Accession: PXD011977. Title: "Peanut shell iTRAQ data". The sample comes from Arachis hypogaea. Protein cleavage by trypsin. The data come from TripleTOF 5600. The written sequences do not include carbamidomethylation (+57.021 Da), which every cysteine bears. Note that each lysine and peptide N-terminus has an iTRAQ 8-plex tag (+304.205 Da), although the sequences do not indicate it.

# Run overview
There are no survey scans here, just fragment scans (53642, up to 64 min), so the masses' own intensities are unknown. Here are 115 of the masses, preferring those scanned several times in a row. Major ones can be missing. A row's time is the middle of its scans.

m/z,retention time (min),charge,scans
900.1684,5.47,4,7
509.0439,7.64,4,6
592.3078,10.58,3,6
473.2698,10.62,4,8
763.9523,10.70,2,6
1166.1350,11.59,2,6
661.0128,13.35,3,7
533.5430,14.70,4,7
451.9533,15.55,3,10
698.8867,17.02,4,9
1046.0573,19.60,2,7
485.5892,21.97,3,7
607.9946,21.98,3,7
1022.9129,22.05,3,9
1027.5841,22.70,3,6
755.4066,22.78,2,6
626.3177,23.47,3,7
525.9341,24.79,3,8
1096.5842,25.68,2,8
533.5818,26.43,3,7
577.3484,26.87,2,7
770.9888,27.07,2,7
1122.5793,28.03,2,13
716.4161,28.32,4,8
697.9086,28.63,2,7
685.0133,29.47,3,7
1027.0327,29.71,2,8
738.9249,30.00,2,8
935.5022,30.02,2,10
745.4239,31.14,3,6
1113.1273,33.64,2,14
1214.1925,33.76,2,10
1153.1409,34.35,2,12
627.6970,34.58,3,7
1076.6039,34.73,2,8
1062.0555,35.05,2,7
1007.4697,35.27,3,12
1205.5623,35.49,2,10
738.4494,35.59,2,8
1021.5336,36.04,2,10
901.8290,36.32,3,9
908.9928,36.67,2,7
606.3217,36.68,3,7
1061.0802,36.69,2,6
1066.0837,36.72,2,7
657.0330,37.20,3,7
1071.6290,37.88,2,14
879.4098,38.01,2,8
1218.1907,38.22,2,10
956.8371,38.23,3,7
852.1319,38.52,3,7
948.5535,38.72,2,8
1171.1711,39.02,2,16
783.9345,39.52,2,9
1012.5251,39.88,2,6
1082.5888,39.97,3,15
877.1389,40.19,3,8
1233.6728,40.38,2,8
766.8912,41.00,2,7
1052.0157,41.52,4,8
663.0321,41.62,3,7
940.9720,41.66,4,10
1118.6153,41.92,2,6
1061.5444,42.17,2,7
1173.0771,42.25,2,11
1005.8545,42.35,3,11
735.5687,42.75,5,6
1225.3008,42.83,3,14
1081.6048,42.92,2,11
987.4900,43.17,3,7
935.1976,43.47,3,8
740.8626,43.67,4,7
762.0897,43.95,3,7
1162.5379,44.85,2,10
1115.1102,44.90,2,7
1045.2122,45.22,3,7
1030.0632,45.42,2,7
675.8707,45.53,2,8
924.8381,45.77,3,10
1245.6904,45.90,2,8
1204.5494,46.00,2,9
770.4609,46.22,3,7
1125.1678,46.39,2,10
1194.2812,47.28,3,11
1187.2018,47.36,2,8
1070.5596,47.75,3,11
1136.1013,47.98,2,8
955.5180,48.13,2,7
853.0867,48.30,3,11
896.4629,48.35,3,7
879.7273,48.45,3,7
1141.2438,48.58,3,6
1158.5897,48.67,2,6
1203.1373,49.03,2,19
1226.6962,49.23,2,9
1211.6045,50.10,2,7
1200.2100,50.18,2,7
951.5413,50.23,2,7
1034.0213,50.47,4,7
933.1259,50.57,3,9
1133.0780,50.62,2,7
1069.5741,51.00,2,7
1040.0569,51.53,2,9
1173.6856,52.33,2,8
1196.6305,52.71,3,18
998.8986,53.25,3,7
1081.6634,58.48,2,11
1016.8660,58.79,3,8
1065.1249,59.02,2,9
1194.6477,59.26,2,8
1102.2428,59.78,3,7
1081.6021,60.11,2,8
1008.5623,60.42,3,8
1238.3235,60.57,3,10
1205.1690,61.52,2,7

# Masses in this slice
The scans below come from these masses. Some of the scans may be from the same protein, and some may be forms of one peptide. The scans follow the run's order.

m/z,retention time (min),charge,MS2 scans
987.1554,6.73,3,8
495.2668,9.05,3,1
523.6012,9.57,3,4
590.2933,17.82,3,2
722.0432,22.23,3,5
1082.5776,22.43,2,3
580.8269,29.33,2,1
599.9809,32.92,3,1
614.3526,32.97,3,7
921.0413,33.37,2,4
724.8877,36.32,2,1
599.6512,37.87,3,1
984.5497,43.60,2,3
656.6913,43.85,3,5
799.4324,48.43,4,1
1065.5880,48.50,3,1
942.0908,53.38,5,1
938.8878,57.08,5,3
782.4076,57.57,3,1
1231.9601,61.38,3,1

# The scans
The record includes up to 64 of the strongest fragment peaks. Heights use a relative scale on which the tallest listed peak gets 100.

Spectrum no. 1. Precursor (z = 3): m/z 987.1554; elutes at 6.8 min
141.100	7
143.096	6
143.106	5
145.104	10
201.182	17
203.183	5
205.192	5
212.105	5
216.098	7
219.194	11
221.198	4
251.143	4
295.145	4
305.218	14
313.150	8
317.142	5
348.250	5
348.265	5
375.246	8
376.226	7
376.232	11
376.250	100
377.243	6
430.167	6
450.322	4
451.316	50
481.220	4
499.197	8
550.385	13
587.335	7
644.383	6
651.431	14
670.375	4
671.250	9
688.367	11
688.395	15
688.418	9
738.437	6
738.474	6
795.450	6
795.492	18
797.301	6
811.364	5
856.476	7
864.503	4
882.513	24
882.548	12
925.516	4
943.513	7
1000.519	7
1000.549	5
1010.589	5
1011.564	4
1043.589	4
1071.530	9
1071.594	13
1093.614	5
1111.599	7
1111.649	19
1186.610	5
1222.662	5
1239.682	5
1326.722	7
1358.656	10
Proposed peptide: APNTPASGAN(+0.98)GDGSMSQTQSGSTVK
Reliability: fairly confident, 95%
Other contenders: none in contention
Assigned peaks:
141.100	7	?
143.096	6	?
143.106	5	?
145.104	10	?
201.182	17	?
203.183	5	?
205.192	5	?
212.105	5	int PN
216.098	7	int NT
219.194	11	?
221.198	4	?
251.143	4	?
295.145	4	?
305.218	14	?
313.150	8	int PNT
317.142	5	?
348.250	5	a1
348.265	5	?
375.246	8	?
376.226	7	?
376.232	11	?
376.250	100	b1
377.243	6	?
430.167	6	?
450.322	4	?
451.316	50	y1
481.220	4	?
499.197	8	?
550.385	13	y2
587.335	7	b3
644.383	6	?
651.431	14	y3
670.375	4	b4-H2O
671.250	9	?
688.367	11	?
688.395	15	b4
688.418	9	?
738.437	6	?
738.474	6	y4
795.450	6	?
795.492	18	y5
797.301	6	?
811.364	5	?
856.476	7	b6
864.503	4	y6-H2O
882.513	24	y6
882.548	12	?
925.516	4	b7-H2O
943.513	7	b7
1000.519	7	?
1000.549	5	b8
1010.589	5	y7
1011.564	4	?
1043.589	4	?
1071.530	9	?
1071.594	13	b9
1093.614	5	y8-H2O
1111.599	7	?
1111.649	19	?
1186.610	5	b10
1222.662	5	y9-NH3
1239.682	5	y9
1326.722	7	y10
1358.656	10	b12

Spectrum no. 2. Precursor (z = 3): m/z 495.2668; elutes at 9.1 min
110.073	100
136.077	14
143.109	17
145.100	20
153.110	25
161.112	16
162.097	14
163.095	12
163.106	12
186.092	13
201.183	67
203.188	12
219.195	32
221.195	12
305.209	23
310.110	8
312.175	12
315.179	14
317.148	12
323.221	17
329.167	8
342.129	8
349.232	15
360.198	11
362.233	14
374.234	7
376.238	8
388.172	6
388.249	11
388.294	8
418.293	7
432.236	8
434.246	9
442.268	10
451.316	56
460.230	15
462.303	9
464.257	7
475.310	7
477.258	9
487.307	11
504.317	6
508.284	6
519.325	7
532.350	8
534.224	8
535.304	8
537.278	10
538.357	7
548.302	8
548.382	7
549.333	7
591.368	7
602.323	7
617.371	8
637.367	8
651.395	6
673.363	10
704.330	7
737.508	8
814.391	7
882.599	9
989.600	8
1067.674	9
Proposed peptide: no reliable match

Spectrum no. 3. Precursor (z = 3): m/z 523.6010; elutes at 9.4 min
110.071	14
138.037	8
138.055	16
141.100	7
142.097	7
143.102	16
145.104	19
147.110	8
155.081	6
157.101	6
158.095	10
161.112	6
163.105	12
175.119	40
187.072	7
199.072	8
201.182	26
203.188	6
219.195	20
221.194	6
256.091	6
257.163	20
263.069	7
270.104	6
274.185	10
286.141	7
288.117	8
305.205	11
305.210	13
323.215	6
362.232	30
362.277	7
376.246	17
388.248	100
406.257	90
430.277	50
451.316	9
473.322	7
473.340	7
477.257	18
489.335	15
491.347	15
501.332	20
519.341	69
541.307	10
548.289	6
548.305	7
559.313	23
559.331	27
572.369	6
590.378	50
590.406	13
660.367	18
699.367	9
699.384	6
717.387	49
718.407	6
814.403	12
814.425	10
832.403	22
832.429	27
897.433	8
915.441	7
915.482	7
Proposed peptide: TIAM(+15.99)DGTEGVVR
Reliability: confident, 99%
Other contenders: none in contention
Assigned peaks:
110.071	14	?
138.037	8	?
138.055	16	?
141.100	7	?
142.097	7	?
143.102	16	?
145.104	19	?
147.110	8	?
155.081	6	?
157.101	6	?
158.095	10	y1-NH3
161.112	6	?
163.105	12	?
175.119	40	y1
187.072	7	int EG
199.072	8	?
201.182	26	?
203.188	6	?
219.195	20	?
221.194	6	?
256.091	6	?
257.163	20	y2-NH3
263.069	7	int M(+15.99)D
270.104	6	?
274.185	10	y2
286.141	7	int EGV
288.117	8	int GTE
305.205	11	?
305.210	13	whole tag
323.215	6	?
362.232	30	?
362.277	7	?
376.246	17	?
388.248	100	?
406.257	90	b1
430.277	50	y4
451.316	9	?
473.322	7	?
473.340	7	?
477.257	18	?
489.335	15	?
491.347	15	a2
501.332	20	b2-H2O
519.341	69	b2
541.307	10	y5-H2O
548.289	6	?
548.305	7	?
559.313	23	y5
559.331	27	?
572.369	6	b3-H2O
590.378	50	b3
590.406	13	?
660.367	18	y6
699.367	9	?
699.384	6	y7-H2O
717.387	49	y7
718.407	6	?
814.403	12	y8-H2O
814.425	10	?
832.403	22	?
832.429	27	y8
897.433	8	?
915.441	7	?
915.482	7	?

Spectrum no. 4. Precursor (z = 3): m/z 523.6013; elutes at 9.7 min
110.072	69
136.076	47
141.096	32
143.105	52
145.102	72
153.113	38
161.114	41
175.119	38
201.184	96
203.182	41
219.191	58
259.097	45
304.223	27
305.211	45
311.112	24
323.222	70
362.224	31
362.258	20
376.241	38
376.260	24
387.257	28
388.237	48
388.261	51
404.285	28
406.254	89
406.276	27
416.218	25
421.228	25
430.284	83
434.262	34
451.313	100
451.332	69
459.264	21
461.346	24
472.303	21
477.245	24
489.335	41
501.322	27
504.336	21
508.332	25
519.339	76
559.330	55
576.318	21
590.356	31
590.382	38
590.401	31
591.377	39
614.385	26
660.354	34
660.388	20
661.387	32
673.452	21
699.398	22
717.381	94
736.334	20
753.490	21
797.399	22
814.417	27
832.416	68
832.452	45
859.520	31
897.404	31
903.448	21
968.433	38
Same precursor as scan 3 and at about the same time. The peaks in common include scan 3's b1, b2, b3, y1, y4, y7 and y8.
Proposed peptide: TIAM(+15.99)DGTEGVVR
Reliability: confident, 99%
Other contenders: none in contention
Assigned peaks:
110.072	69	?
136.076	47	?
141.096	32	?
143.105	52	?
145.102	72	?
153.113	38	?
161.114	41	?
175.119	38	y1
201.184	96	?
203.182	41	?
219.191	58	?
259.097	45	?
304.223	27	?
305.211	45	whole tag
311.112	24	?
323.222	70	?
362.224	31	?
362.258	20	?
376.241	38	?
376.260	24	?
387.257	28	?
388.237	48	?
388.261	51	?
404.285	28	?
406.254	89	b1
406.276	27	?
416.218	25	?
421.228	25	?
430.284	83	y4
434.262	34	?
451.313	100	?
451.332	69	?
459.264	21	?
461.346	24	?
472.303	21	?
477.245	24	?
489.335	41	?
501.322	27	?
504.336	21	?
508.332	25	?
519.339	76	b2
559.330	55	y5
576.318	21	?
590.356	31	?
590.382	38	b3
590.401	31	?
591.377	39	?
614.385	26	?
660.354	34	?
660.388	20	?
661.387	32	?
673.452	21	?
699.398	22	?
717.381	94	y7
736.334	20	?
753.490	21	?
797.399	22	?
814.417	27	y8-H2O
832.416	68	y8
832.452	45	?
859.520	31	?
897.404	31	?
903.448	21	?
968.433	38	?

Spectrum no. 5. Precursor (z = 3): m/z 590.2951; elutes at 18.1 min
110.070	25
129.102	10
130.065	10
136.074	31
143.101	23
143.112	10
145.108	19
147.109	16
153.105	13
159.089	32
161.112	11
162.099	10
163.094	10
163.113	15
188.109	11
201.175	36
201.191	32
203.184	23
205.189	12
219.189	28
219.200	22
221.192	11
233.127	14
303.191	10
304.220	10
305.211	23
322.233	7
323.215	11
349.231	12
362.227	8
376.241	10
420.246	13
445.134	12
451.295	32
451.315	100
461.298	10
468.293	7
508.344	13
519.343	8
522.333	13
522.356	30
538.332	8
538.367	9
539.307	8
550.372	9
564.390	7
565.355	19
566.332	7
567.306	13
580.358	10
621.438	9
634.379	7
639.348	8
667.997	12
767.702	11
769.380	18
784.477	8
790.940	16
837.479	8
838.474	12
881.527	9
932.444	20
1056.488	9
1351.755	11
Proposed peptide: not identified

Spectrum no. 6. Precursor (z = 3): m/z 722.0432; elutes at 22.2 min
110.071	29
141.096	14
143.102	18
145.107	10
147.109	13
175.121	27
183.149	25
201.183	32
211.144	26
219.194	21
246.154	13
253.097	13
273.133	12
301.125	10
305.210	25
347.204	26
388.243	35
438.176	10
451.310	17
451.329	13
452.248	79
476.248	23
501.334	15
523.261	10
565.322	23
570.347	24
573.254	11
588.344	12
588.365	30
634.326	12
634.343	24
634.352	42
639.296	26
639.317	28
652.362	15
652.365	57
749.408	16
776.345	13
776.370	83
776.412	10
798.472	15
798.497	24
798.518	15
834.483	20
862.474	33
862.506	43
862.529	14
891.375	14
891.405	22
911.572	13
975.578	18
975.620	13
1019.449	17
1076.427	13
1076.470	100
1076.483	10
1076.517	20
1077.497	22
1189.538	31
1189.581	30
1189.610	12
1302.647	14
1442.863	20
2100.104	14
Proposed peptide: M(+15.99)LSPLILGQDHYETAR
Reliability: confident, 99%
Other contenders: none in contention
Assigned peaks:
110.071	29	imm(H)
141.096	14	?
143.102	18	?
145.107	10	?
147.109	13	?
175.121	27	y1
183.149	25	int PL-CO
201.183	32	?
211.144	26	int PL
219.194	21	?
246.154	13	y2
253.097	13	?
273.133	12	?
301.125	10	?
305.210	25	whole tag
347.204	26	y3
388.243	35	?
438.176	10	int GQDH
451.310	17	?
451.329	13	?
452.248	79	b1
476.248	23	y4
501.334	15	b2-CH4SO
523.261	10	?
565.322	23	b2
570.347	24	?
573.254	11	?
588.344	12	?
588.365	30	b3-CH4SO
634.326	12	?
634.343	24	?
634.352	42	b3-H2O
639.296	26	?
639.317	28	y5
652.362	15	?
652.365	57	b3
749.408	16	b4
776.345	13	?
776.370	83	y6
776.412	10	?
798.472	15	?
798.497	24	?
798.518	15	?
834.483	20	?
862.474	33	?
862.506	43	b5
862.529	14	?
891.375	14	?
891.405	22	y7
911.572	13	?
975.578	18	b6
975.620	13	?
1019.449	17	y8
1076.427	13	?
1076.470	100	y9
1076.483	10	?
1076.517	20	?
1077.497	22	?
1189.538	31	?
1189.581	30	y10
1189.610	12	?
1302.647	14	y11
1442.863	20	?
2100.104	14	?

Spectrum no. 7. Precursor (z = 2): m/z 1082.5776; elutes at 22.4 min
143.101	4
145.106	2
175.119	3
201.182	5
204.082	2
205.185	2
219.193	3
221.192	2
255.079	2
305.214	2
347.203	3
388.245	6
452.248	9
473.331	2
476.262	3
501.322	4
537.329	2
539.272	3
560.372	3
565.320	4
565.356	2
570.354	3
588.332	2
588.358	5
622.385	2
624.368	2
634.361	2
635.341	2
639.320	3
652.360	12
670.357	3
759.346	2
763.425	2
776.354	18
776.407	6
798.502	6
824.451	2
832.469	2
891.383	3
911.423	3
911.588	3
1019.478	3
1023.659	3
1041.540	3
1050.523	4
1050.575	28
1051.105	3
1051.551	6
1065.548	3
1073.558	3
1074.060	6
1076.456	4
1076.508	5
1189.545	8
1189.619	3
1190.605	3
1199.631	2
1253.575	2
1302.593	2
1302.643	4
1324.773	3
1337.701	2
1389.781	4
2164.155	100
Same neutral mass as scan 6, in a different charge state and at about the same time. Recurring here: that scan's b1, b3, y1, y3, y5, y6, y9 and y11.
Proposed peptide: M(+15.99)LSPLILGQDHYETAR
Reliability: confident, 99%
Other contenders: none in contention
Assigned peaks:
143.101	4	?
145.106	2	?
175.119	3	y1
201.182	5	?
204.082	2	?
205.185	2	?
219.193	3	?
221.192	2	?
255.079	2	?
305.214	2	whole tag
347.203	3	y3
388.245	6	?
452.248	9	b1
473.331	2	?
476.262	3	?
501.322	4	?
537.329	2	a2
539.272	3	?
560.372	3	?
565.320	4	?
565.356	2	?
570.354	3	?
588.332	2	?
588.358	5	?
622.385	2	?
624.368	2	a3
634.361	2	b3-H2O
635.341	2	?
639.320	3	y5
652.360	12	b3
670.357	3	?
759.346	2	y6-NH3
763.425	2	b11 2+
776.354	18	y6
776.407	6	?
798.502	6	b5-CH4SO
824.451	2	?
832.469	2	?
891.383	3	y7
911.423	3	?
911.588	3	b6-CH4SO
1019.478	3	?
1023.659	3	?
1041.540	3	?
1050.523	4	?
1050.575	28	p-CH4SO 2+
1051.105	3	?
1051.551	6	?
1065.548	3	?
1073.558	3	p-H2O 2+
1074.060	6	p-NH3 2+
1076.456	4	y9
1076.508	5	?
1189.545	8	y10
1189.619	3	?
1190.605	3	?
1199.631	2	?
1253.575	2	?
1302.593	2	?
1302.643	4	y11
1324.773	3	b10-CH4SO
1337.701	2	?
1389.781	4	?
2164.155	100	?

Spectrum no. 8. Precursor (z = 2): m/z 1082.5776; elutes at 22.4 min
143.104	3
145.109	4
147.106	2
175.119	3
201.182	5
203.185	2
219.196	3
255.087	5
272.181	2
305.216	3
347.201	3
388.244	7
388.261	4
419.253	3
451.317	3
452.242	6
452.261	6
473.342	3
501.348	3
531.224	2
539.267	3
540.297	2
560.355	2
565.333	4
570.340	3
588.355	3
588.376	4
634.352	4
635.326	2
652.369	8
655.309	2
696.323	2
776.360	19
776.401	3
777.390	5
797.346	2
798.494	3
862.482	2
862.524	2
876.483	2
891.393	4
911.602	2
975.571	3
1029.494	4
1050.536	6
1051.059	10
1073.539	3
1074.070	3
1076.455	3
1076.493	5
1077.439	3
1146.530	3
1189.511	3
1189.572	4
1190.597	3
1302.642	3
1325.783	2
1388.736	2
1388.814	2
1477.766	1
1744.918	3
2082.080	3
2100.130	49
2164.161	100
The same precursor as scan 7 and at about the same time. Recurring here: that scan's b1, b3, y1, y3, y6, y7 and y11.
Proposed peptide: M(+15.99)LSPLILGQDHYETAR
Reliability: confident, 99%
Other contenders: none in contention
Assigned peaks:
143.104	3	?
145.109	4	?
147.106	2	?
175.119	3	y1
201.182	5	?
203.185	2	?
219.196	3	?
255.087	5	?
272.181	2	?
305.216	3	?
347.201	3	y3
388.244	7	?
388.261	4	?
419.253	3	?
451.317	3	?
452.242	6	b1
452.261	6	?
473.342	3	?
501.348	3	?
531.224	2	?
539.267	3	?
540.297	2	?
560.355	2	?
565.333	4	b2
570.340	3	?
588.355	3	?
588.376	4	?
634.352	4	b3-H2O
635.326	2	?
652.369	8	b3
655.309	2	?
696.323	2	?
776.360	19	y6
776.401	3	?
777.390	5	?
797.346	2	?
798.494	3	?
862.482	2	?
862.524	2	?
876.483	2	?
891.393	4	y7
911.602	2	?
975.571	3	b6
1029.494	4	?
1050.536	6	?
1051.059	10	?
1073.539	3	?
1074.070	3	p-NH3 2+
1076.455	3	?
1076.493	5	y9
1077.439	3	?
1146.530	3	?
1189.511	3	?
1189.572	4	y10
1190.597	3	?
1302.642	3	y11
1325.783	2	?
1388.736	2	?
1388.814	2	?
1477.766	1	?
1744.918	3	?
2082.080	3	?
2100.130	49	?
2164.161	100	?

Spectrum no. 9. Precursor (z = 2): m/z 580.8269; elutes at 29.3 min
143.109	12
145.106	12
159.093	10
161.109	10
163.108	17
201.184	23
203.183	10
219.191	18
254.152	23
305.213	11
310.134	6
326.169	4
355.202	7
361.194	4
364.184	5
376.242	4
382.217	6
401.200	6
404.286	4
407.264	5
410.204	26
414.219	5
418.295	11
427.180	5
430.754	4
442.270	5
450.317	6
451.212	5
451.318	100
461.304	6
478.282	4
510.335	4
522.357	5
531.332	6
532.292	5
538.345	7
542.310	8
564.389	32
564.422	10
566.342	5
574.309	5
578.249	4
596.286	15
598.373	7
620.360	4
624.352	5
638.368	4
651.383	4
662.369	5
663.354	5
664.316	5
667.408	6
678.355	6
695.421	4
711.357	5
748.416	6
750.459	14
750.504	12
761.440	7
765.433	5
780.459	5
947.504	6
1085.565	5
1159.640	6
Proposed peptide: unassigned

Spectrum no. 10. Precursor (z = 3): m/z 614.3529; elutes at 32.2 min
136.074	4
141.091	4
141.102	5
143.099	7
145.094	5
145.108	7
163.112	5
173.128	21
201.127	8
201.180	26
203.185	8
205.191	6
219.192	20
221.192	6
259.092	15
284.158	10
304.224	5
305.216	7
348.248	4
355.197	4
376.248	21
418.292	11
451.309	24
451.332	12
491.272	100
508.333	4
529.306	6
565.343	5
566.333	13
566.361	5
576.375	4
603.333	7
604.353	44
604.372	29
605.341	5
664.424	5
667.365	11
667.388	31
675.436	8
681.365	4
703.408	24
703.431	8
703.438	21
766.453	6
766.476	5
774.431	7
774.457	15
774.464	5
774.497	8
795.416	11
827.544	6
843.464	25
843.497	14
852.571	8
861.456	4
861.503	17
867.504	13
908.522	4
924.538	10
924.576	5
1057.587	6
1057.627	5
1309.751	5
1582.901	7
Proposed peptide: ADLVASLTVTDK
Reliability: confident, 99%
Other contenders: none in contention
Assigned peaks:
136.074	4	?
141.091	4	?
141.102	5	?
143.099	7	?
145.094	5	?
145.108	7	?
163.112	5	?
173.128	21	?
201.127	8	?
201.180	26	?
203.185	8	?
205.191	6	?
219.192	20	?
221.192	6	?
259.092	15	?
284.158	10	?
304.224	5	?
305.216	7	?
348.248	4	a1
355.197	4	?
376.248	21	b1
418.292	11	?
451.309	24	y1
451.332	12	?
491.272	100	b2
508.333	4	?
529.306	6	?
565.343	5	?
566.333	13	y2
566.361	5	?
576.375	4	a3
603.333	7	?
604.353	44	b3
604.372	29	?
605.341	5	?
664.424	5	?
667.365	11	?
667.388	31	y3
675.436	8	?
681.365	4	?
703.408	24	?
703.431	8	b4
703.438	21	?
766.453	6	y4
766.476	5	?
774.431	7	?
774.457	15	?
774.464	5	b5
774.497	8	?
795.416	11	?
827.544	6	?
843.464	25	?
843.497	14	b6-H2O
852.571	8	?
861.456	4	?
861.503	17	b6
867.504	13	y5
908.522	4	?
924.538	10	?
924.576	5	?
1057.587	6	?
1057.627	5	b8-H2O
1309.751	5	?
1582.901	7	?

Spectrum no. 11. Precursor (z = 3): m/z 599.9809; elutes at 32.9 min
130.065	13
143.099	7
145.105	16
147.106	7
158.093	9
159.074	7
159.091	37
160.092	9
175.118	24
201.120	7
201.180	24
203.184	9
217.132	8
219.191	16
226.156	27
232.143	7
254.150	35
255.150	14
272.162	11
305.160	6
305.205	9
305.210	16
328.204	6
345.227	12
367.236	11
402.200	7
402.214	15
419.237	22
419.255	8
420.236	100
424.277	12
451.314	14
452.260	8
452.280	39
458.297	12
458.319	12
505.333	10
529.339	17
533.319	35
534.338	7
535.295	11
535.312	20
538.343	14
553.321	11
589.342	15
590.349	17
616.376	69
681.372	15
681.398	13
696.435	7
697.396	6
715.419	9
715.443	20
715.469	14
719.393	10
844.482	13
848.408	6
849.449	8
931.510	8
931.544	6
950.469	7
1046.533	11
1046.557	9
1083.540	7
Proposed peptide: FTQAN(+0.98)SEVSALLGR
Reliability: fairly confident, 90%
Other contenders: FTQANSEVSALLGR via the M+1 peak [doubtful, 10%]
Assigned peaks for the first candidate:
130.065	13	?
143.099	7	?
145.105	16	?
147.106	7	?
158.093	9	y1-NH3
159.074	7	?
159.091	37	?
160.092	9	?
175.118	24	y1
201.120	7	?
201.180	24	?
203.184	9	?
217.132	8	?
219.191	16	?
226.156	27	?
232.143	7	y2
254.150	35	int SAL-H2O
255.150	14	?
272.162	11	int SAL
305.160	6	?
305.205	9	?
305.210	16	whole tag
328.204	6	y3-NH3
345.227	12	y3
367.236	11	?
402.200	7	?
402.214	15	?
419.237	22	?
419.255	8	?
420.236	100	?
424.277	12	?
451.314	14	?
452.260	8	?
452.280	39	b1
458.297	12	?
458.319	12	?
505.333	10	?
529.339	17	y5
533.319	35	?
534.338	7	?
535.295	11	?
535.312	20	b2-H2O
538.343	14	?
553.321	11	b2
589.342	15	?
590.349	17	?
616.376	69	y6
681.372	15	?
681.398	13	b3
696.435	7	?
697.396	6	?
715.419	9	?
715.443	20	y7
715.469	14	?
719.393	10	?
844.482	13	y8
848.408	6	?
849.449	8	b5-H2O
931.510	8	y9
931.544	6	?
950.469	7	?
1046.533	11	?
1046.557	9	y10
1083.540	7	b7

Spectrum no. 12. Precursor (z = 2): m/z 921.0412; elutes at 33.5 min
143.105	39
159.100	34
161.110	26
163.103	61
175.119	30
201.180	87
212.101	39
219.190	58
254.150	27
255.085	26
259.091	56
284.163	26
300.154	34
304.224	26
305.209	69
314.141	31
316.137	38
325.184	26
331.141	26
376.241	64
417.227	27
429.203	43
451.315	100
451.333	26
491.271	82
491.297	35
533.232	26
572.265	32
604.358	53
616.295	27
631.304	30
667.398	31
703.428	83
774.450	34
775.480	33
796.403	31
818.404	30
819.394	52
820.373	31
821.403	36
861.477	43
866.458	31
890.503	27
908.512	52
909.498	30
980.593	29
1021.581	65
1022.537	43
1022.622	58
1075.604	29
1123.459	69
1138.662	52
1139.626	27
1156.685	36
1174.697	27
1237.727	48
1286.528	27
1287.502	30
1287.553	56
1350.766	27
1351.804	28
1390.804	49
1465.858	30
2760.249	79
The same neutral mass as scan 10, in a different charge state. The peaks in common include that scan's b2, b3, b4, y1 and y3.
Proposed peptide: ADLVASLTVTDK
Reliability: confident, 99%
Other contenders: none in contention
Assigned peaks:
143.105	39	?
159.100	34	?
161.110	26	?
163.103	61	?
175.119	30	?
201.180	87	?
212.101	39	?
219.190	58	?
254.150	27	?
255.085	26	?
259.091	56	?
284.163	26	?
300.154	34	?
304.224	26	?
305.209	69	?
314.141	31	?
316.137	38	?
325.184	26	?
331.141	26	?
376.241	64	?
417.227	27	?
429.203	43	?
451.315	100	y1
451.333	26	?
491.271	82	b2
491.297	35	?
533.232	26	?
572.265	32	?
604.358	53	b3
616.295	27	?
631.304	30	?
667.398	31	y3
703.428	83	b4
774.450	34	?
775.480	33	?
796.403	31	?
818.404	30	?
819.394	52	?
820.373	31	?
821.403	36	?
861.477	43	?
866.458	31	?
890.503	27	?
908.512	52	?
909.498	30	?
980.593	29	y6
1021.581	65	?
1022.537	43	?
1022.622	58	?
1075.604	29	?
1123.459	69	?
1138.662	52	y8
1139.626	27	?
1156.685	36	b9-H2O
1174.697	27	b9
1237.727	48	y9
1286.528	27	?
1287.502	30	?
1287.553	56	?
1350.766	27	?
1351.804	28	?
1390.804	49	?
1465.858	30	y11
2760.249	79	?

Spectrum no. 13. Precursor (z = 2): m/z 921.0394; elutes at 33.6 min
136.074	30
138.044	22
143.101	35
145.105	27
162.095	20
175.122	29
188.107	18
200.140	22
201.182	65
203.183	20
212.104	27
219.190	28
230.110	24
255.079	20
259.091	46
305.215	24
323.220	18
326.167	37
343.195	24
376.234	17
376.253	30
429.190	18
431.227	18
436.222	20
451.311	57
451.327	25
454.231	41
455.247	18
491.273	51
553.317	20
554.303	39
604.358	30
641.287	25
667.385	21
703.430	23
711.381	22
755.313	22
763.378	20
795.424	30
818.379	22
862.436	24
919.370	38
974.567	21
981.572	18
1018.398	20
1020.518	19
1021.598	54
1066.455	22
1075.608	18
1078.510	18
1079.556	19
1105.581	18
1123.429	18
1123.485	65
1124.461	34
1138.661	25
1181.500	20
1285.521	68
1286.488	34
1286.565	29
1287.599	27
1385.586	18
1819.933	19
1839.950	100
Same precursor as scan 12 and at about the same time. Shared peaks include that scan's b2, b3, b4, y1, y3 and y8.
Proposed peptide: ADLVASLTVTDK
Reliability: fairly confident, 90%
Other contenders: none in contention
Assigned peaks:
136.074	30	?
138.044	22	?
143.101	35	?
145.105	27	?
162.095	20	?
175.122	29	?
188.107	18	?
200.140	22	?
201.182	65	?
203.183	20	?
212.104	27	?
219.190	28	?
230.110	24	?
255.079	20	?
259.091	46	?
305.215	24	?
323.220	18	?
326.167	37	?
343.195	24	?
376.234	17	?
376.253	30	b1
429.190	18	?
431.227	18	?
436.222	20	?
451.311	57	y1
451.327	25	?
454.231	41	?
455.247	18	?
491.273	51	b2
553.317	20	?
554.303	39	?
604.358	30	b3
641.287	25	?
667.385	21	y3
703.430	23	b4
711.381	22	?
755.313	22	?
763.378	20	?
795.424	30	?
818.379	22	?
862.436	24	?
919.370	38	?
974.567	21	b7
981.572	18	?
1018.398	20	?
1020.518	19	?
1021.598	54	?
1066.455	22	?
1075.608	18	b8
1078.510	18	?
1079.556	19	?
1105.581	18	?
1123.429	18	?
1123.485	65	?
1124.461	34	?
1138.661	25	y8
1181.500	20	?
1285.521	68	?
1286.488	34	?
1286.565	29	?
1287.599	27	?
1385.586	18	?
1819.933	19	?
1839.950	100	?

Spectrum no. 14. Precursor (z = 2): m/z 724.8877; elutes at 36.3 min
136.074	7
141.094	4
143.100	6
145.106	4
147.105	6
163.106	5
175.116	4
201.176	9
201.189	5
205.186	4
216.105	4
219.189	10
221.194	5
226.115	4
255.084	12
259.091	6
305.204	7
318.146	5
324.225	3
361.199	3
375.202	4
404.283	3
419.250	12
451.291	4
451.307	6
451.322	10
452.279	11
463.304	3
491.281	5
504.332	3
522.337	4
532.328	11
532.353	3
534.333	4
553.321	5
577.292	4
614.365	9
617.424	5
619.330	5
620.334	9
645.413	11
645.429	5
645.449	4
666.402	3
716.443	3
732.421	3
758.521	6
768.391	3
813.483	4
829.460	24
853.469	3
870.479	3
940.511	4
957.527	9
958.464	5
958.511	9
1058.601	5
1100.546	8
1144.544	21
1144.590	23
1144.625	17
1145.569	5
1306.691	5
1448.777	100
Proposed peptide: WEPLLMAER
Reliability: fairly confident, 90%
Other contenders: none in contention
Assigned peaks:
136.074	7	?
141.094	4	?
143.100	6	?
145.106	4	?
147.105	6	?
163.106	5	?
175.116	4	y1
201.176	9	?
201.189	5	?
205.186	4	?
216.105	4	?
219.189	10	?
221.194	5	?
226.115	4	?
255.084	12	?
259.091	6	?
305.204	7	?
318.146	5	?
324.225	3	?
361.199	3	?
375.202	4	y3
404.283	3	?
419.250	12	?
451.291	4	?
451.307	6	?
451.322	10	?
452.279	11	?
463.304	3	a1
491.281	5	?
504.332	3	?
522.337	4	?
532.328	11	?
532.353	3	?
534.333	4	?
553.321	5	?
577.292	4	?
614.365	9	?
617.424	5	?
619.330	5	y5
620.334	9	b2
645.413	11	?
645.429	5	?
645.449	4	?
666.402	3	?
716.443	3	?
732.421	3	y6
758.521	6	?
768.391	3	?
813.483	4	?
829.460	24	y7
853.469	3	?
870.479	3	?
940.511	4	y8-H2O
957.527	9	?
958.464	5	?
958.511	9	y8
1058.601	5	?
1100.546	8	?
1144.544	21	?
1144.590	23	?
1144.625	17	?
1145.569	5	?
1306.691	5	?
1448.777	100	?

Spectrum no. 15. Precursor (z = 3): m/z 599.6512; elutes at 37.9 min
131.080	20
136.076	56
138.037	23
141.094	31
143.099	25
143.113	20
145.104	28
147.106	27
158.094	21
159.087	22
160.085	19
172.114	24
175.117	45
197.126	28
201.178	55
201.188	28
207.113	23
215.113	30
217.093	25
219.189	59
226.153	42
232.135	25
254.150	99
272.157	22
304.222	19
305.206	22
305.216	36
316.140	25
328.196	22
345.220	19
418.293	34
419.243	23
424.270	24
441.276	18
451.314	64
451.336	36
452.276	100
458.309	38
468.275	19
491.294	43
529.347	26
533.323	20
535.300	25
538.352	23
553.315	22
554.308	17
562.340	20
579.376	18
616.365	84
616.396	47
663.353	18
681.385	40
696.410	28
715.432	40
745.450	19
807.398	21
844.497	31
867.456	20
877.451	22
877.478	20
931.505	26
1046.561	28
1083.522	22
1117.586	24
Against scan 11, the neutral mass is about 0.99 Da lighter. The peaks in common include scan 11's b3, y1, y3, y5, y6, y7, y8 and y9.
Proposed peptide: FTQANSEVSALLGR
Reliability: confident, 99%
Other contenders: none in contention
Assigned peaks:
131.080	20	?
136.076	56	?
138.037	23	?
141.094	31	?
143.099	25	?
143.113	20	?
145.104	28	?
147.106	27	?
158.094	21	y1-NH3
159.087	22	?
160.085	19	?
172.114	24	?
175.117	45	y1
197.126	28	?
201.178	55	?
201.188	28	?
207.113	23	?
215.113	30	y2-NH3
217.093	25	?
219.189	59	?
226.153	42	?
232.135	25	y2
254.150	99	?
272.157	22	int SAL
304.222	19	?
305.206	22	?
305.216	36	?
316.140	25	?
328.196	22	y3-NH3
345.220	19	y3
418.293	34	?
419.243	23	?
424.270	24	?
441.276	18	y4-NH3
451.314	64	?
451.336	36	?
452.276	100	b1
458.309	38	y4
468.275	19	?
491.294	43	?
529.347	26	y5
533.323	20	?
535.300	25	?
538.352	23	?
553.315	22	b2
554.308	17	?
562.340	20	?
579.376	18	?
616.365	84	y6
616.396	47	?
663.353	18	?
681.385	40	b3
696.410	28	?
715.432	40	y7
745.450	19	?
807.398	21	?
844.497	31	y8
867.456	20	?
877.451	22	?
877.478	20	?
931.505	26	y9
1046.561	28	?
1083.522	22	?
1117.586	24	?

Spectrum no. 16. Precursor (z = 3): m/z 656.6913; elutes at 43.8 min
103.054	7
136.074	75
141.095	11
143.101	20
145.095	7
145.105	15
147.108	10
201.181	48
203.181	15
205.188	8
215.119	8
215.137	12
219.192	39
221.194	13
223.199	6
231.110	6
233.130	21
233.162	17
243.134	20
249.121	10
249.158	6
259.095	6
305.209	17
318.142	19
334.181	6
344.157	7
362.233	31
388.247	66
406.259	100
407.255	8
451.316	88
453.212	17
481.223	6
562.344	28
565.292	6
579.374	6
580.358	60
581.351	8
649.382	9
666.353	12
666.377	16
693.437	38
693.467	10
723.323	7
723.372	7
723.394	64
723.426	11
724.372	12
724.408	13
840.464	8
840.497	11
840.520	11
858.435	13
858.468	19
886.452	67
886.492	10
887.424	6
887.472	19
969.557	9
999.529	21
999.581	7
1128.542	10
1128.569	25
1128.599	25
Proposed peptide: TPYGYLEFLEK
Reliability: confident, 99%
Other contenders: none in contention
Assigned peaks:
103.054	7	?
136.074	75	imm(Y)
141.095	11	?
143.101	20	?
145.095	7	?
145.105	15	?
147.108	10	?
201.181	48	?
203.181	15	?
205.188	8	?
215.119	8	?
215.137	12	int LE-CO
219.192	39	?
221.194	13	?
223.199	6	?
231.110	6	?
233.130	21	?
233.162	17	?
243.134	20	int LE
249.121	10	?
249.158	6	?
259.095	6	?
305.209	17	whole tag
318.142	19	int PYG
334.181	6	?
344.157	7	?
362.233	31	?
388.247	66	?
406.259	100	b1
407.255	8	?
451.316	88	y1
453.212	17	?
481.223	6	?
562.344	28	y2-H2O
565.292	6	?
579.374	6	?
580.358	60	y2
581.351	8	?
649.382	9	?
666.353	12	?
666.377	16	b3
693.437	38	y3
693.467	10	?
723.323	7	?
723.372	7	?
723.394	64	b4
723.426	11	?
724.372	12	?
724.408	13	?
840.464	8	?
840.497	11	?
840.520	11	y4
858.435	13	?
858.468	19	a5
886.452	67	b5
886.492	10	?
887.424	6	?
887.472	19	?
969.557	9	y5
999.529	21	b6
999.581	7	?
1128.542	10	?
1128.569	25	?
1128.599	25	b7

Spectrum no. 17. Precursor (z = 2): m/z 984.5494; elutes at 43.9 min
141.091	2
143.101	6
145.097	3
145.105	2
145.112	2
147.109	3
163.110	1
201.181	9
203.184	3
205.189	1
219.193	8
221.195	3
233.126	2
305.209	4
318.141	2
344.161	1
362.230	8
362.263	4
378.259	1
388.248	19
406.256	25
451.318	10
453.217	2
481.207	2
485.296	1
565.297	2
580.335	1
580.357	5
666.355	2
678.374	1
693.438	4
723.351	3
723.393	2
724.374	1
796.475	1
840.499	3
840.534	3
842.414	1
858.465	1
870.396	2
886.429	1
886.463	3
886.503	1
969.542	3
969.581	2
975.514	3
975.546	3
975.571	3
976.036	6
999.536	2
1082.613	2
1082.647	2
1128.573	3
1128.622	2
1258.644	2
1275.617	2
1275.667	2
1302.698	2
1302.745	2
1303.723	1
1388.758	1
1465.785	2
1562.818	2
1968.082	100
The same neutral mass as scan 16, in a different charge state and at about the same time. The peaks in common include scan 16's b1, b4, b5, b6, y1, y2, y3 and y5.
Proposed peptide: TPYGYLEFLEK
Reliability: confident, 99%
Other contenders: none in contention
Assigned peaks:
141.091	2	?
143.101	6	?
145.097	3	?
145.105	2	?
145.112	2	?
147.109	3	?
163.110	1	?
201.181	9	?
203.184	3	?
205.189	1	?
219.193	8	?
221.195	3	?
233.126	2	?
305.209	4	whole tag
318.141	2	int PYG
344.161	1	?
362.230	8	?
362.263	4	?
378.259	1	a1
388.248	19	?
406.256	25	b1
451.318	10	y1
453.217	2	?
481.207	2	int PYGY
485.296	1	b2-H2O
565.297	2	?
580.335	1	?
580.357	5	y2
666.355	2	?
678.374	1	?
693.438	4	y3
723.351	3	?
723.393	2	b4
724.374	1	y9-H2O 2+
796.475	1	?
840.499	3	y4
840.534	3	?
842.414	1	?
858.465	1	a5
870.396	2	?
886.429	1	?
886.463	3	b5
886.503	1	?
969.542	3	y5
969.581	2	?
975.514	3	?
975.546	3	p-H2O 2+
975.571	3	?
976.036	6	p-NH3 2+
999.536	2	b6
1082.613	2	?
1082.647	2	y6
1128.573	3	b7
1128.622	2	?
1258.644	2	?
1275.617	2	?
1275.667	2	b8
1302.698	2	?
1302.745	2	y8
1303.723	1	?
1388.758	1	b9
1465.785	2	y9
1562.818	2	y10
1968.082	100	p

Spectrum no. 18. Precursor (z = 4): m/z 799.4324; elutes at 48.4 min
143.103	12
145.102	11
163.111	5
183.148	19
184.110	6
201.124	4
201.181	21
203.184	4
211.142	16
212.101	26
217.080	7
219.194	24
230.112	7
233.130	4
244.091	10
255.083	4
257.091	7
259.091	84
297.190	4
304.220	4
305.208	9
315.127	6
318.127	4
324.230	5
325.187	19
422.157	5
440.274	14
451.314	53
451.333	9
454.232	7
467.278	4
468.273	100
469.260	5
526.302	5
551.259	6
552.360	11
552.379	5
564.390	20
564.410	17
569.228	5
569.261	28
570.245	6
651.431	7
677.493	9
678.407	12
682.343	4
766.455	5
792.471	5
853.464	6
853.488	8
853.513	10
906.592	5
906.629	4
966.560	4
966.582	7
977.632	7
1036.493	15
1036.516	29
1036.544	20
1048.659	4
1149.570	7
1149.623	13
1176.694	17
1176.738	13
Proposed peptide: YPLNEDLLTDTPNINEAATQLIK
Reliability: confident, 99%
Other contenders: none in contention
Assigned peaks:
143.103	12	?
145.102	11	?
163.111	5	?
183.148	19	?
184.110	6	?
201.124	4	?
201.181	21	?
203.184	4	?
211.142	16	?
212.101	26	?
217.080	7	?
219.194	24	?
230.112	7	?
233.130	4	?
244.091	10	?
255.083	4	?
257.091	7	?
259.091	84	?
297.190	4	?
304.220	4	?
305.208	9	?
315.127	6	int NEA
318.127	4	int TDT
324.230	5	?
325.187	19	int PLN
422.157	5	?
440.274	14	a1
451.314	53	y1
451.333	9	?
454.232	7	int PLNE
467.278	4	?
468.273	100	b1
469.260	5	?
526.302	5	?
551.259	6	?
552.360	11	?
552.379	5	?
564.390	20	?
564.410	17	y2
569.228	5	?
569.261	28	?
570.245	6	?
651.431	7	?
677.493	9	y3
678.407	12	b3
682.343	4	int PLNEDL
766.455	5	?
792.471	5	b4
853.464	6	?
853.488	8	?
853.513	10	?
906.592	5	y5
906.629	4	?
966.560	4	?
966.582	7	?
977.632	7	y6
1036.493	15	?
1036.516	29	b6
1036.544	20	?
1048.659	4	y7
1149.570	7	?
1149.623	13	b7
1176.694	17	?
1176.738	13	?

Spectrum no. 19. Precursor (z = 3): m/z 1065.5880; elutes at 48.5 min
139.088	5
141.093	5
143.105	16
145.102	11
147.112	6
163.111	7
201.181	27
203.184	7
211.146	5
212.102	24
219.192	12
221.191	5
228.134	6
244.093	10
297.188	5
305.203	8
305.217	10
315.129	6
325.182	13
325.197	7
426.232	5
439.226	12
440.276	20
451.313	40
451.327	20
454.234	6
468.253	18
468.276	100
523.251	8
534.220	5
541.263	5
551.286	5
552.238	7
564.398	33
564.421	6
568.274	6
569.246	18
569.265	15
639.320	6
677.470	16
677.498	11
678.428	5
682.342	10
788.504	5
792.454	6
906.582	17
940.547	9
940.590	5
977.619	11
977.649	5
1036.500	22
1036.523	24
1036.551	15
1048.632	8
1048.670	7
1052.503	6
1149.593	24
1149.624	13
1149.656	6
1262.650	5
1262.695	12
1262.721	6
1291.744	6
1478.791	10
Same neutral mass as scan 18, at another charge and at about the same time. Shared peaks include scan 18's b6, b7, y1, y2, y3, y5, y6 and y7.
Proposed peptide: YPLNEDLLTDTPNINEAATQLIK
Reliability: confident, 99%
Other contenders: none in contention
Assigned peaks:
139.088	5	?
141.093	5	?
143.105	16	?
145.102	11	?
147.112	6	?
163.111	7	?
201.181	27	?
203.184	7	?
211.146	5	?
212.102	24	?
219.192	12	?
221.191	5	?
228.134	6	?
244.093	10	?
297.188	5	?
305.203	8	?
305.217	10	?
315.129	6	int NEA
325.182	13	?
325.197	7	?
426.232	5	int TPNI
439.226	12	int PNIN
440.276	20	a1
451.313	40	y1
451.327	20	?
454.234	6	?
468.253	18	?
468.276	100	b1
523.251	8	?
534.220	5	?
541.263	5	?
551.286	5	?
552.238	7	?
564.398	33	y2
564.421	6	?
568.274	6	int PNINE
569.246	18	?
569.265	15	?
639.320	6	?
677.470	16	?
677.498	11	y3
678.428	5	?
682.342	10	int PLNEDL
788.504	5	y4-NH3
792.454	6	b4
906.582	17	y5
940.547	9	?
940.590	5	?
977.619	11	y6
977.649	5	?
1036.500	22	?
1036.523	24	b6
1036.551	15	?
1048.632	8	?
1048.670	7	y7
1052.503	6	?
1149.593	24	?
1149.624	13	b7
1149.656	6	?
1262.650	5	?
1262.695	12	b8
1262.721	6	?
1291.744	6	y9
1478.791	10	b10

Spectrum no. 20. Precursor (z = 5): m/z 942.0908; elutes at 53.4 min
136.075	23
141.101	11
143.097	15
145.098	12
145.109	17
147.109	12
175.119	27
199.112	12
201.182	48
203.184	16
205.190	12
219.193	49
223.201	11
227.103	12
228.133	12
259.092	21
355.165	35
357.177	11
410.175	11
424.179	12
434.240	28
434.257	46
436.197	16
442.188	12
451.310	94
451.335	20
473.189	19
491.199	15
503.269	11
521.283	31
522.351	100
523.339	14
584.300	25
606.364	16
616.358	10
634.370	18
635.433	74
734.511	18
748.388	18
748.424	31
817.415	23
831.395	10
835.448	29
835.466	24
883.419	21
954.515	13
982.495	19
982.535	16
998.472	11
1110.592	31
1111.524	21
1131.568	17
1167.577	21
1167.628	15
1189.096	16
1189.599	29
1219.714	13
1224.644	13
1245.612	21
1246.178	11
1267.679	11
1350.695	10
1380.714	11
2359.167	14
Proposed peptide: ESINSFQGVLDGKYDDLPEQSFYM(+15.99)VGGIEEVIAK
Reliability: fairly confident, 90%
Other contenders: none in contention
Assigned peaks:
136.075	23	imm(Y)
141.101	11	?
143.097	15	?
145.098	12	?
145.109	17	?
147.109	12	?
175.119	27	?
199.112	12	?
201.182	48	?
203.184	16	?
205.190	12	?
219.193	49	?
223.201	11	?
227.103	12	int PE
228.133	12	int IN
259.092	21	int EE
355.165	35	?
357.177	11	int GGIE
410.175	11	int YM(+15.99)V
424.179	12	?
434.240	28	?
434.257	46	b1
436.197	16	?
442.188	12	int PEQS
451.310	94	y1
451.335	20	?
473.189	19	?
491.199	15	?
503.269	11	b2-H2O
521.283	31	b2
522.351	100	y2
523.339	14	?
584.300	25	?
606.364	16	?
616.358	10	b3-H2O
634.370	18	b3
635.433	74	y3
734.511	18	y4
748.388	18	?
748.424	31	b4
817.415	23	?
831.395	10	?
835.448	29	b5
835.466	24	?
883.419	21	?
954.515	13	?
982.495	19	?
982.535	16	?
998.472	11	?
1110.592	31	b7
1111.524	21	?
1131.568	17	?
1167.577	21	b8
1167.628	15	?
1189.096	16	b16 2+
1189.599	29	b16 2+ iso1
1219.714	13	y9
1224.644	13	?
1245.612	21	?
1246.178	11	?
1267.679	11	?
1350.695	10	?
1380.714	11	?
2359.167	14	b16-H2O

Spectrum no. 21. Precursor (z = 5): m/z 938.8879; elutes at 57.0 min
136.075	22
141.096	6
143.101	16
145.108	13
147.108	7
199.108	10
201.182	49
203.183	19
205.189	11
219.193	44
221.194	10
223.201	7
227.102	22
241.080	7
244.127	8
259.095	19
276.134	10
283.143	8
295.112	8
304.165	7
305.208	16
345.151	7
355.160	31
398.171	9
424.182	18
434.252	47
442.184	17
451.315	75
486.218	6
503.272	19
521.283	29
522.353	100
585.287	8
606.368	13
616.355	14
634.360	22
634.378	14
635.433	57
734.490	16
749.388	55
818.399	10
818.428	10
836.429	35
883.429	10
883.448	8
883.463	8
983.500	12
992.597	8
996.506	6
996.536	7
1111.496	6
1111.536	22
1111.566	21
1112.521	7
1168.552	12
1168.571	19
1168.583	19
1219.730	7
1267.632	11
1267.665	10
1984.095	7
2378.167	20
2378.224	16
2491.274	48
Relative to scan 20, this peptide measures about 16.01 Da lighter. The peaks in common include scan 20's b1, b2, b3, y1, y2, y3 and y9.
Proposed peptide: ESINSFQGVLDGKYDDLPEQSFYMVGGIEEVIAK
Reliability: fairly confident, 90%
Other contenders: none in contention
Assigned peaks:
136.075	22	imm(Y)
141.096	6	?
143.101	16	?
145.108	13	?
147.108	7	?
199.108	10	?
201.182	49	?
203.183	19	?
205.189	11	?
219.193	44	?
221.194	10	?
223.201	7	?
227.102	22	?
241.080	7	?
244.127	8	?
259.095	19	?
276.134	10	?
283.143	8	?
295.112	8	?
304.165	7	?
305.208	16	?
345.151	7	?
355.160	31	int PEQ
398.171	9	int SFY
424.182	18	?
434.252	47	b1
442.184	17	?
451.315	75	y1
486.218	6	?
503.272	19	b2-H2O
521.283	29	b2
522.353	100	y2
585.287	8	?
606.368	13	a3
616.355	14	b3-H2O
634.360	22	?
634.378	14	b3
635.433	57	y3
734.490	16	?
749.388	55	?
818.399	10	?
818.428	10	b5-NH3
836.429	35	?
883.429	10	?
883.448	8	?
883.463	8	?
983.500	12	?
992.597	8	y6
996.506	6	?
996.536	7	?
1111.496	6	?
1111.536	22	?
1111.566	21	?
1112.521	7	?
1168.552	12	?
1168.571	19	?
1168.583	19	?
1219.730	7	y9
1267.632	11	?
1267.665	10	?
1984.095	7	b13
2378.167	20	?
2378.224	16	?
2491.274	48	?

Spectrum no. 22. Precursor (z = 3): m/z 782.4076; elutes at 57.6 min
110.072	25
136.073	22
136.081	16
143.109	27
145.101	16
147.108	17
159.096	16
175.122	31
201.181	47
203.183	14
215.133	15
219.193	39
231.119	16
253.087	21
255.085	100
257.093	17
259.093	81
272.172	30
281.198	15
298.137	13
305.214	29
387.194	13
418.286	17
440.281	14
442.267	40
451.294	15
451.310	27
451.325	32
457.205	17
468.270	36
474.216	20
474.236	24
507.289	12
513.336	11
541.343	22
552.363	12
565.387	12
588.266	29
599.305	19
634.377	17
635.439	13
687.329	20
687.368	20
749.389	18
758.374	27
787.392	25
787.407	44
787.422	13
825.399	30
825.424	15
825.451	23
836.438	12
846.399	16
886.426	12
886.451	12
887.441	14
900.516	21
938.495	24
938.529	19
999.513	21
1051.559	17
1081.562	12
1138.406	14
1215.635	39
Proposed peptide: HVMDLLSDMLQAVNPSDR
Reliability: confident, 99%
Other contenders: none in contention
Assigned peaks:
110.072	25	imm(H)
136.073	22	?
136.081	16	?
143.109	27	?
145.101	16	?
147.108	17	?
159.096	16	?
175.122	31	y1
201.181	47	?
203.183	14	?
215.133	15	?
219.193	39	?
231.119	16	?
253.087	21	?
255.085	100	?
257.093	17	?
259.093	81	?
272.172	30	?
281.198	15	?
298.137	13	?
305.214	29	?
387.194	13	?
418.286	17	?
440.281	14	?
442.267	40	b1
451.294	15	?
451.310	27	?
451.325	32	?
457.205	17	y4-NH3
468.270	36	?
474.216	20	?
474.236	24	y4
507.289	12	b6 2+
513.336	11	a2
541.343	22	b2
552.363	12	?
565.387	12	?
588.266	29	y5
599.305	19	b8-H2O 2+
634.377	17	?
635.439	13	?
687.329	20	y6
687.368	20	?
749.389	18	?
758.374	27	y7
787.392	25	?
787.407	44	b4
787.422	13	?
825.399	30	?
825.424	15	?
825.451	23	?
836.438	12	?
846.399	16	?
886.426	12	y8
886.451	12	?
887.441	14	?
900.516	21	?
938.495	24	?
938.529	19	?
999.513	21	y9
1051.559	17	?
1081.562	12	?
1138.406	14	?
1215.635	39	b8

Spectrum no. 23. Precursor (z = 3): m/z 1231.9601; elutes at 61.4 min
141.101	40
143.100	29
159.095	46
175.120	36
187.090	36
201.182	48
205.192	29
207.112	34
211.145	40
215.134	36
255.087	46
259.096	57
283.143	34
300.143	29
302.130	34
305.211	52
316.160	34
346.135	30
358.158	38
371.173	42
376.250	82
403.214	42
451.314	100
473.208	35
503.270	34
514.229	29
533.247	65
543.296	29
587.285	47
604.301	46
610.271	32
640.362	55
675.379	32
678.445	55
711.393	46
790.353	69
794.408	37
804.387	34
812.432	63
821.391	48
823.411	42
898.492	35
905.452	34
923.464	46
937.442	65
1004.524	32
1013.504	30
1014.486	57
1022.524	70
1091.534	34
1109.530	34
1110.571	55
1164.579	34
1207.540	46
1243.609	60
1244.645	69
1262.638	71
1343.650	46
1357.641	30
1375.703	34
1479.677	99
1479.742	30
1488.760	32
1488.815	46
Proposed peptide: ATYATSDFTLLELNNAANPAFNLFWAGWDR
Reliability: fairly confident, 90%
Other contenders: none in contention
Assigned peaks:
141.101	40	?
143.100	29	?
159.095	46	?
175.120	36	y1
187.090	36	?
201.182	48	?
205.192	29	?
207.112	34	?
211.145	40	?
215.134	36	?
255.087	46	?
259.096	57	?
283.143	34	?
300.143	29	?
302.130	34	?
305.211	52	whole tag
316.160	34	?
346.135	30	?
358.158	38	?
371.173	42	?
376.250	82	b1
403.214	42	?
451.314	100	?
473.208	35	?
503.270	34	?
514.229	29	?
533.247	65	y4
543.296	29	int PAFNL
587.285	47	?
604.301	46	?
610.271	32	?
640.362	55	b3
675.379	32	?
678.445	55	?
711.393	46	b4
790.353	69	y6
794.408	37	?
804.387	34	?
812.432	63	b5
821.391	48	?
823.411	42	?
898.492	35	?
905.452	34	?
923.464	46	?
937.442	65	y7
1004.524	32	?
1013.504	30	?
1014.486	57	b7
1022.524	70	?
1091.534	34	?
1109.530	34	?
1110.571	55	?
1164.579	34	y9
1207.540	46	?
1243.609	60	?
1244.645	69	?
1262.638	71	b9
1343.650	46	?
1357.641	30	?
1375.703	34	b10
1479.677	99	?
1479.742	30	y12
1488.760	32	?
1488.815	46	b11

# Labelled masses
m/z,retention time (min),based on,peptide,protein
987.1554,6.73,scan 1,APNTPASGAN(+0.98)GDGSMSQTQSGSTVK,"Protease 1 (P15636) of Achromobacter lyticus, a contaminant"
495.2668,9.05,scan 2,no label,-
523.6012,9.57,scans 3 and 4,TIAM(+15.99)DGTEGVVR,ATP synthase subunit beta (A0A444XW75)
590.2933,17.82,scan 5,no label,-
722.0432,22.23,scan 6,M(+15.99)LSPLILGQDHYETAR,ATP synthase subunit beta (A0A444XW75)
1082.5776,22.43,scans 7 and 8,M(+15.99)LSPLILGQDHYETAR,ATP synthase subunit beta (A0A444XW75)
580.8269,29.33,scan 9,no label,-
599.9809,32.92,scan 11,FTQAN(+0.98)SEVSALLGR,ATP synthase subunit beta (A0A444XW75)
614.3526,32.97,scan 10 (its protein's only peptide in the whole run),ADLVASLTVTDK,Mitochondrial outer membrane protein porin (A0A444X7Z4) (rests on one peptide)
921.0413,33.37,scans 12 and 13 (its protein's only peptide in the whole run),ADLVASLTVTDK,Mitochondrial outer membrane protein porin (A0A444X7Z4) (rests on one peptide)
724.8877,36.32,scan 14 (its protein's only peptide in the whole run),WEPLLMAER,BRISC and BRCA1-A complex member 2 (A0A445DIW2) (rests on one peptide)
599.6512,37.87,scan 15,FTQANSEVSALLGR,ATP synthase subunit beta (A0A444XW75)
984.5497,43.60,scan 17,TPYGYLEFLEK,Bet v I/Major latex protein domain-containing protein (A0A444YDU9)
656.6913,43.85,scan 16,TPYGYLEFLEK,Bet v I/Major latex protein domain-containing protein (A0A444YDU9)
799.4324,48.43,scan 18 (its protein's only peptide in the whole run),YPLNEDLLTDTPNINEAATQLIK,"Sulfite reductase [ferredoxin], chloroplastic (A0A445A5G2) (rests on one peptide)"
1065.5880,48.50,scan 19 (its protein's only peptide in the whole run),YPLNEDLLTDTPNINEAATQLIK,"Sulfite reductase [ferredoxin], chloroplastic (A0A445A5G2) (rests on one peptide)"
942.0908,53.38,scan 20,ESINSFQGVLDGKYDDLPEQSFYM(+15.99)VGGIEEVIAK,ATP synthase subunit beta (A0A444XW75)
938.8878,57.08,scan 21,ESINSFQGVLDGKYDDLPEQSFYMVGGIEEVIAK,ATP synthase subunit beta (A0A444XW75)
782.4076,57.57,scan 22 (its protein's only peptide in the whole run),HVMDLLSDMLQAVNPSDR,VHS domain-containing protein (A0A444ZKI5) (rests on one peptide)
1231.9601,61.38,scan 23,ATYATSDFTLLELNNAANPAFNLFWAGWDR,"Protease 1 (P15636) of Achromobacter lyticus, a contaminant"

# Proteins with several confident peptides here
- Scans 1 and 23: 2 peptides of Protease 1 (P15636, Achromobacter lyticus), a common contaminant. These scans cover residues 287-341 of its 653 residues.
- Scans 3, 4, 6, 7, 8, 11, 15, 20 and 21: 4 peptides of ATP synthase subunit beta (Ahy_B09g099922, A0A444XW75). These scans cover residues 139-150, 352-365, 448-463 and 527-560 of its 570 residues.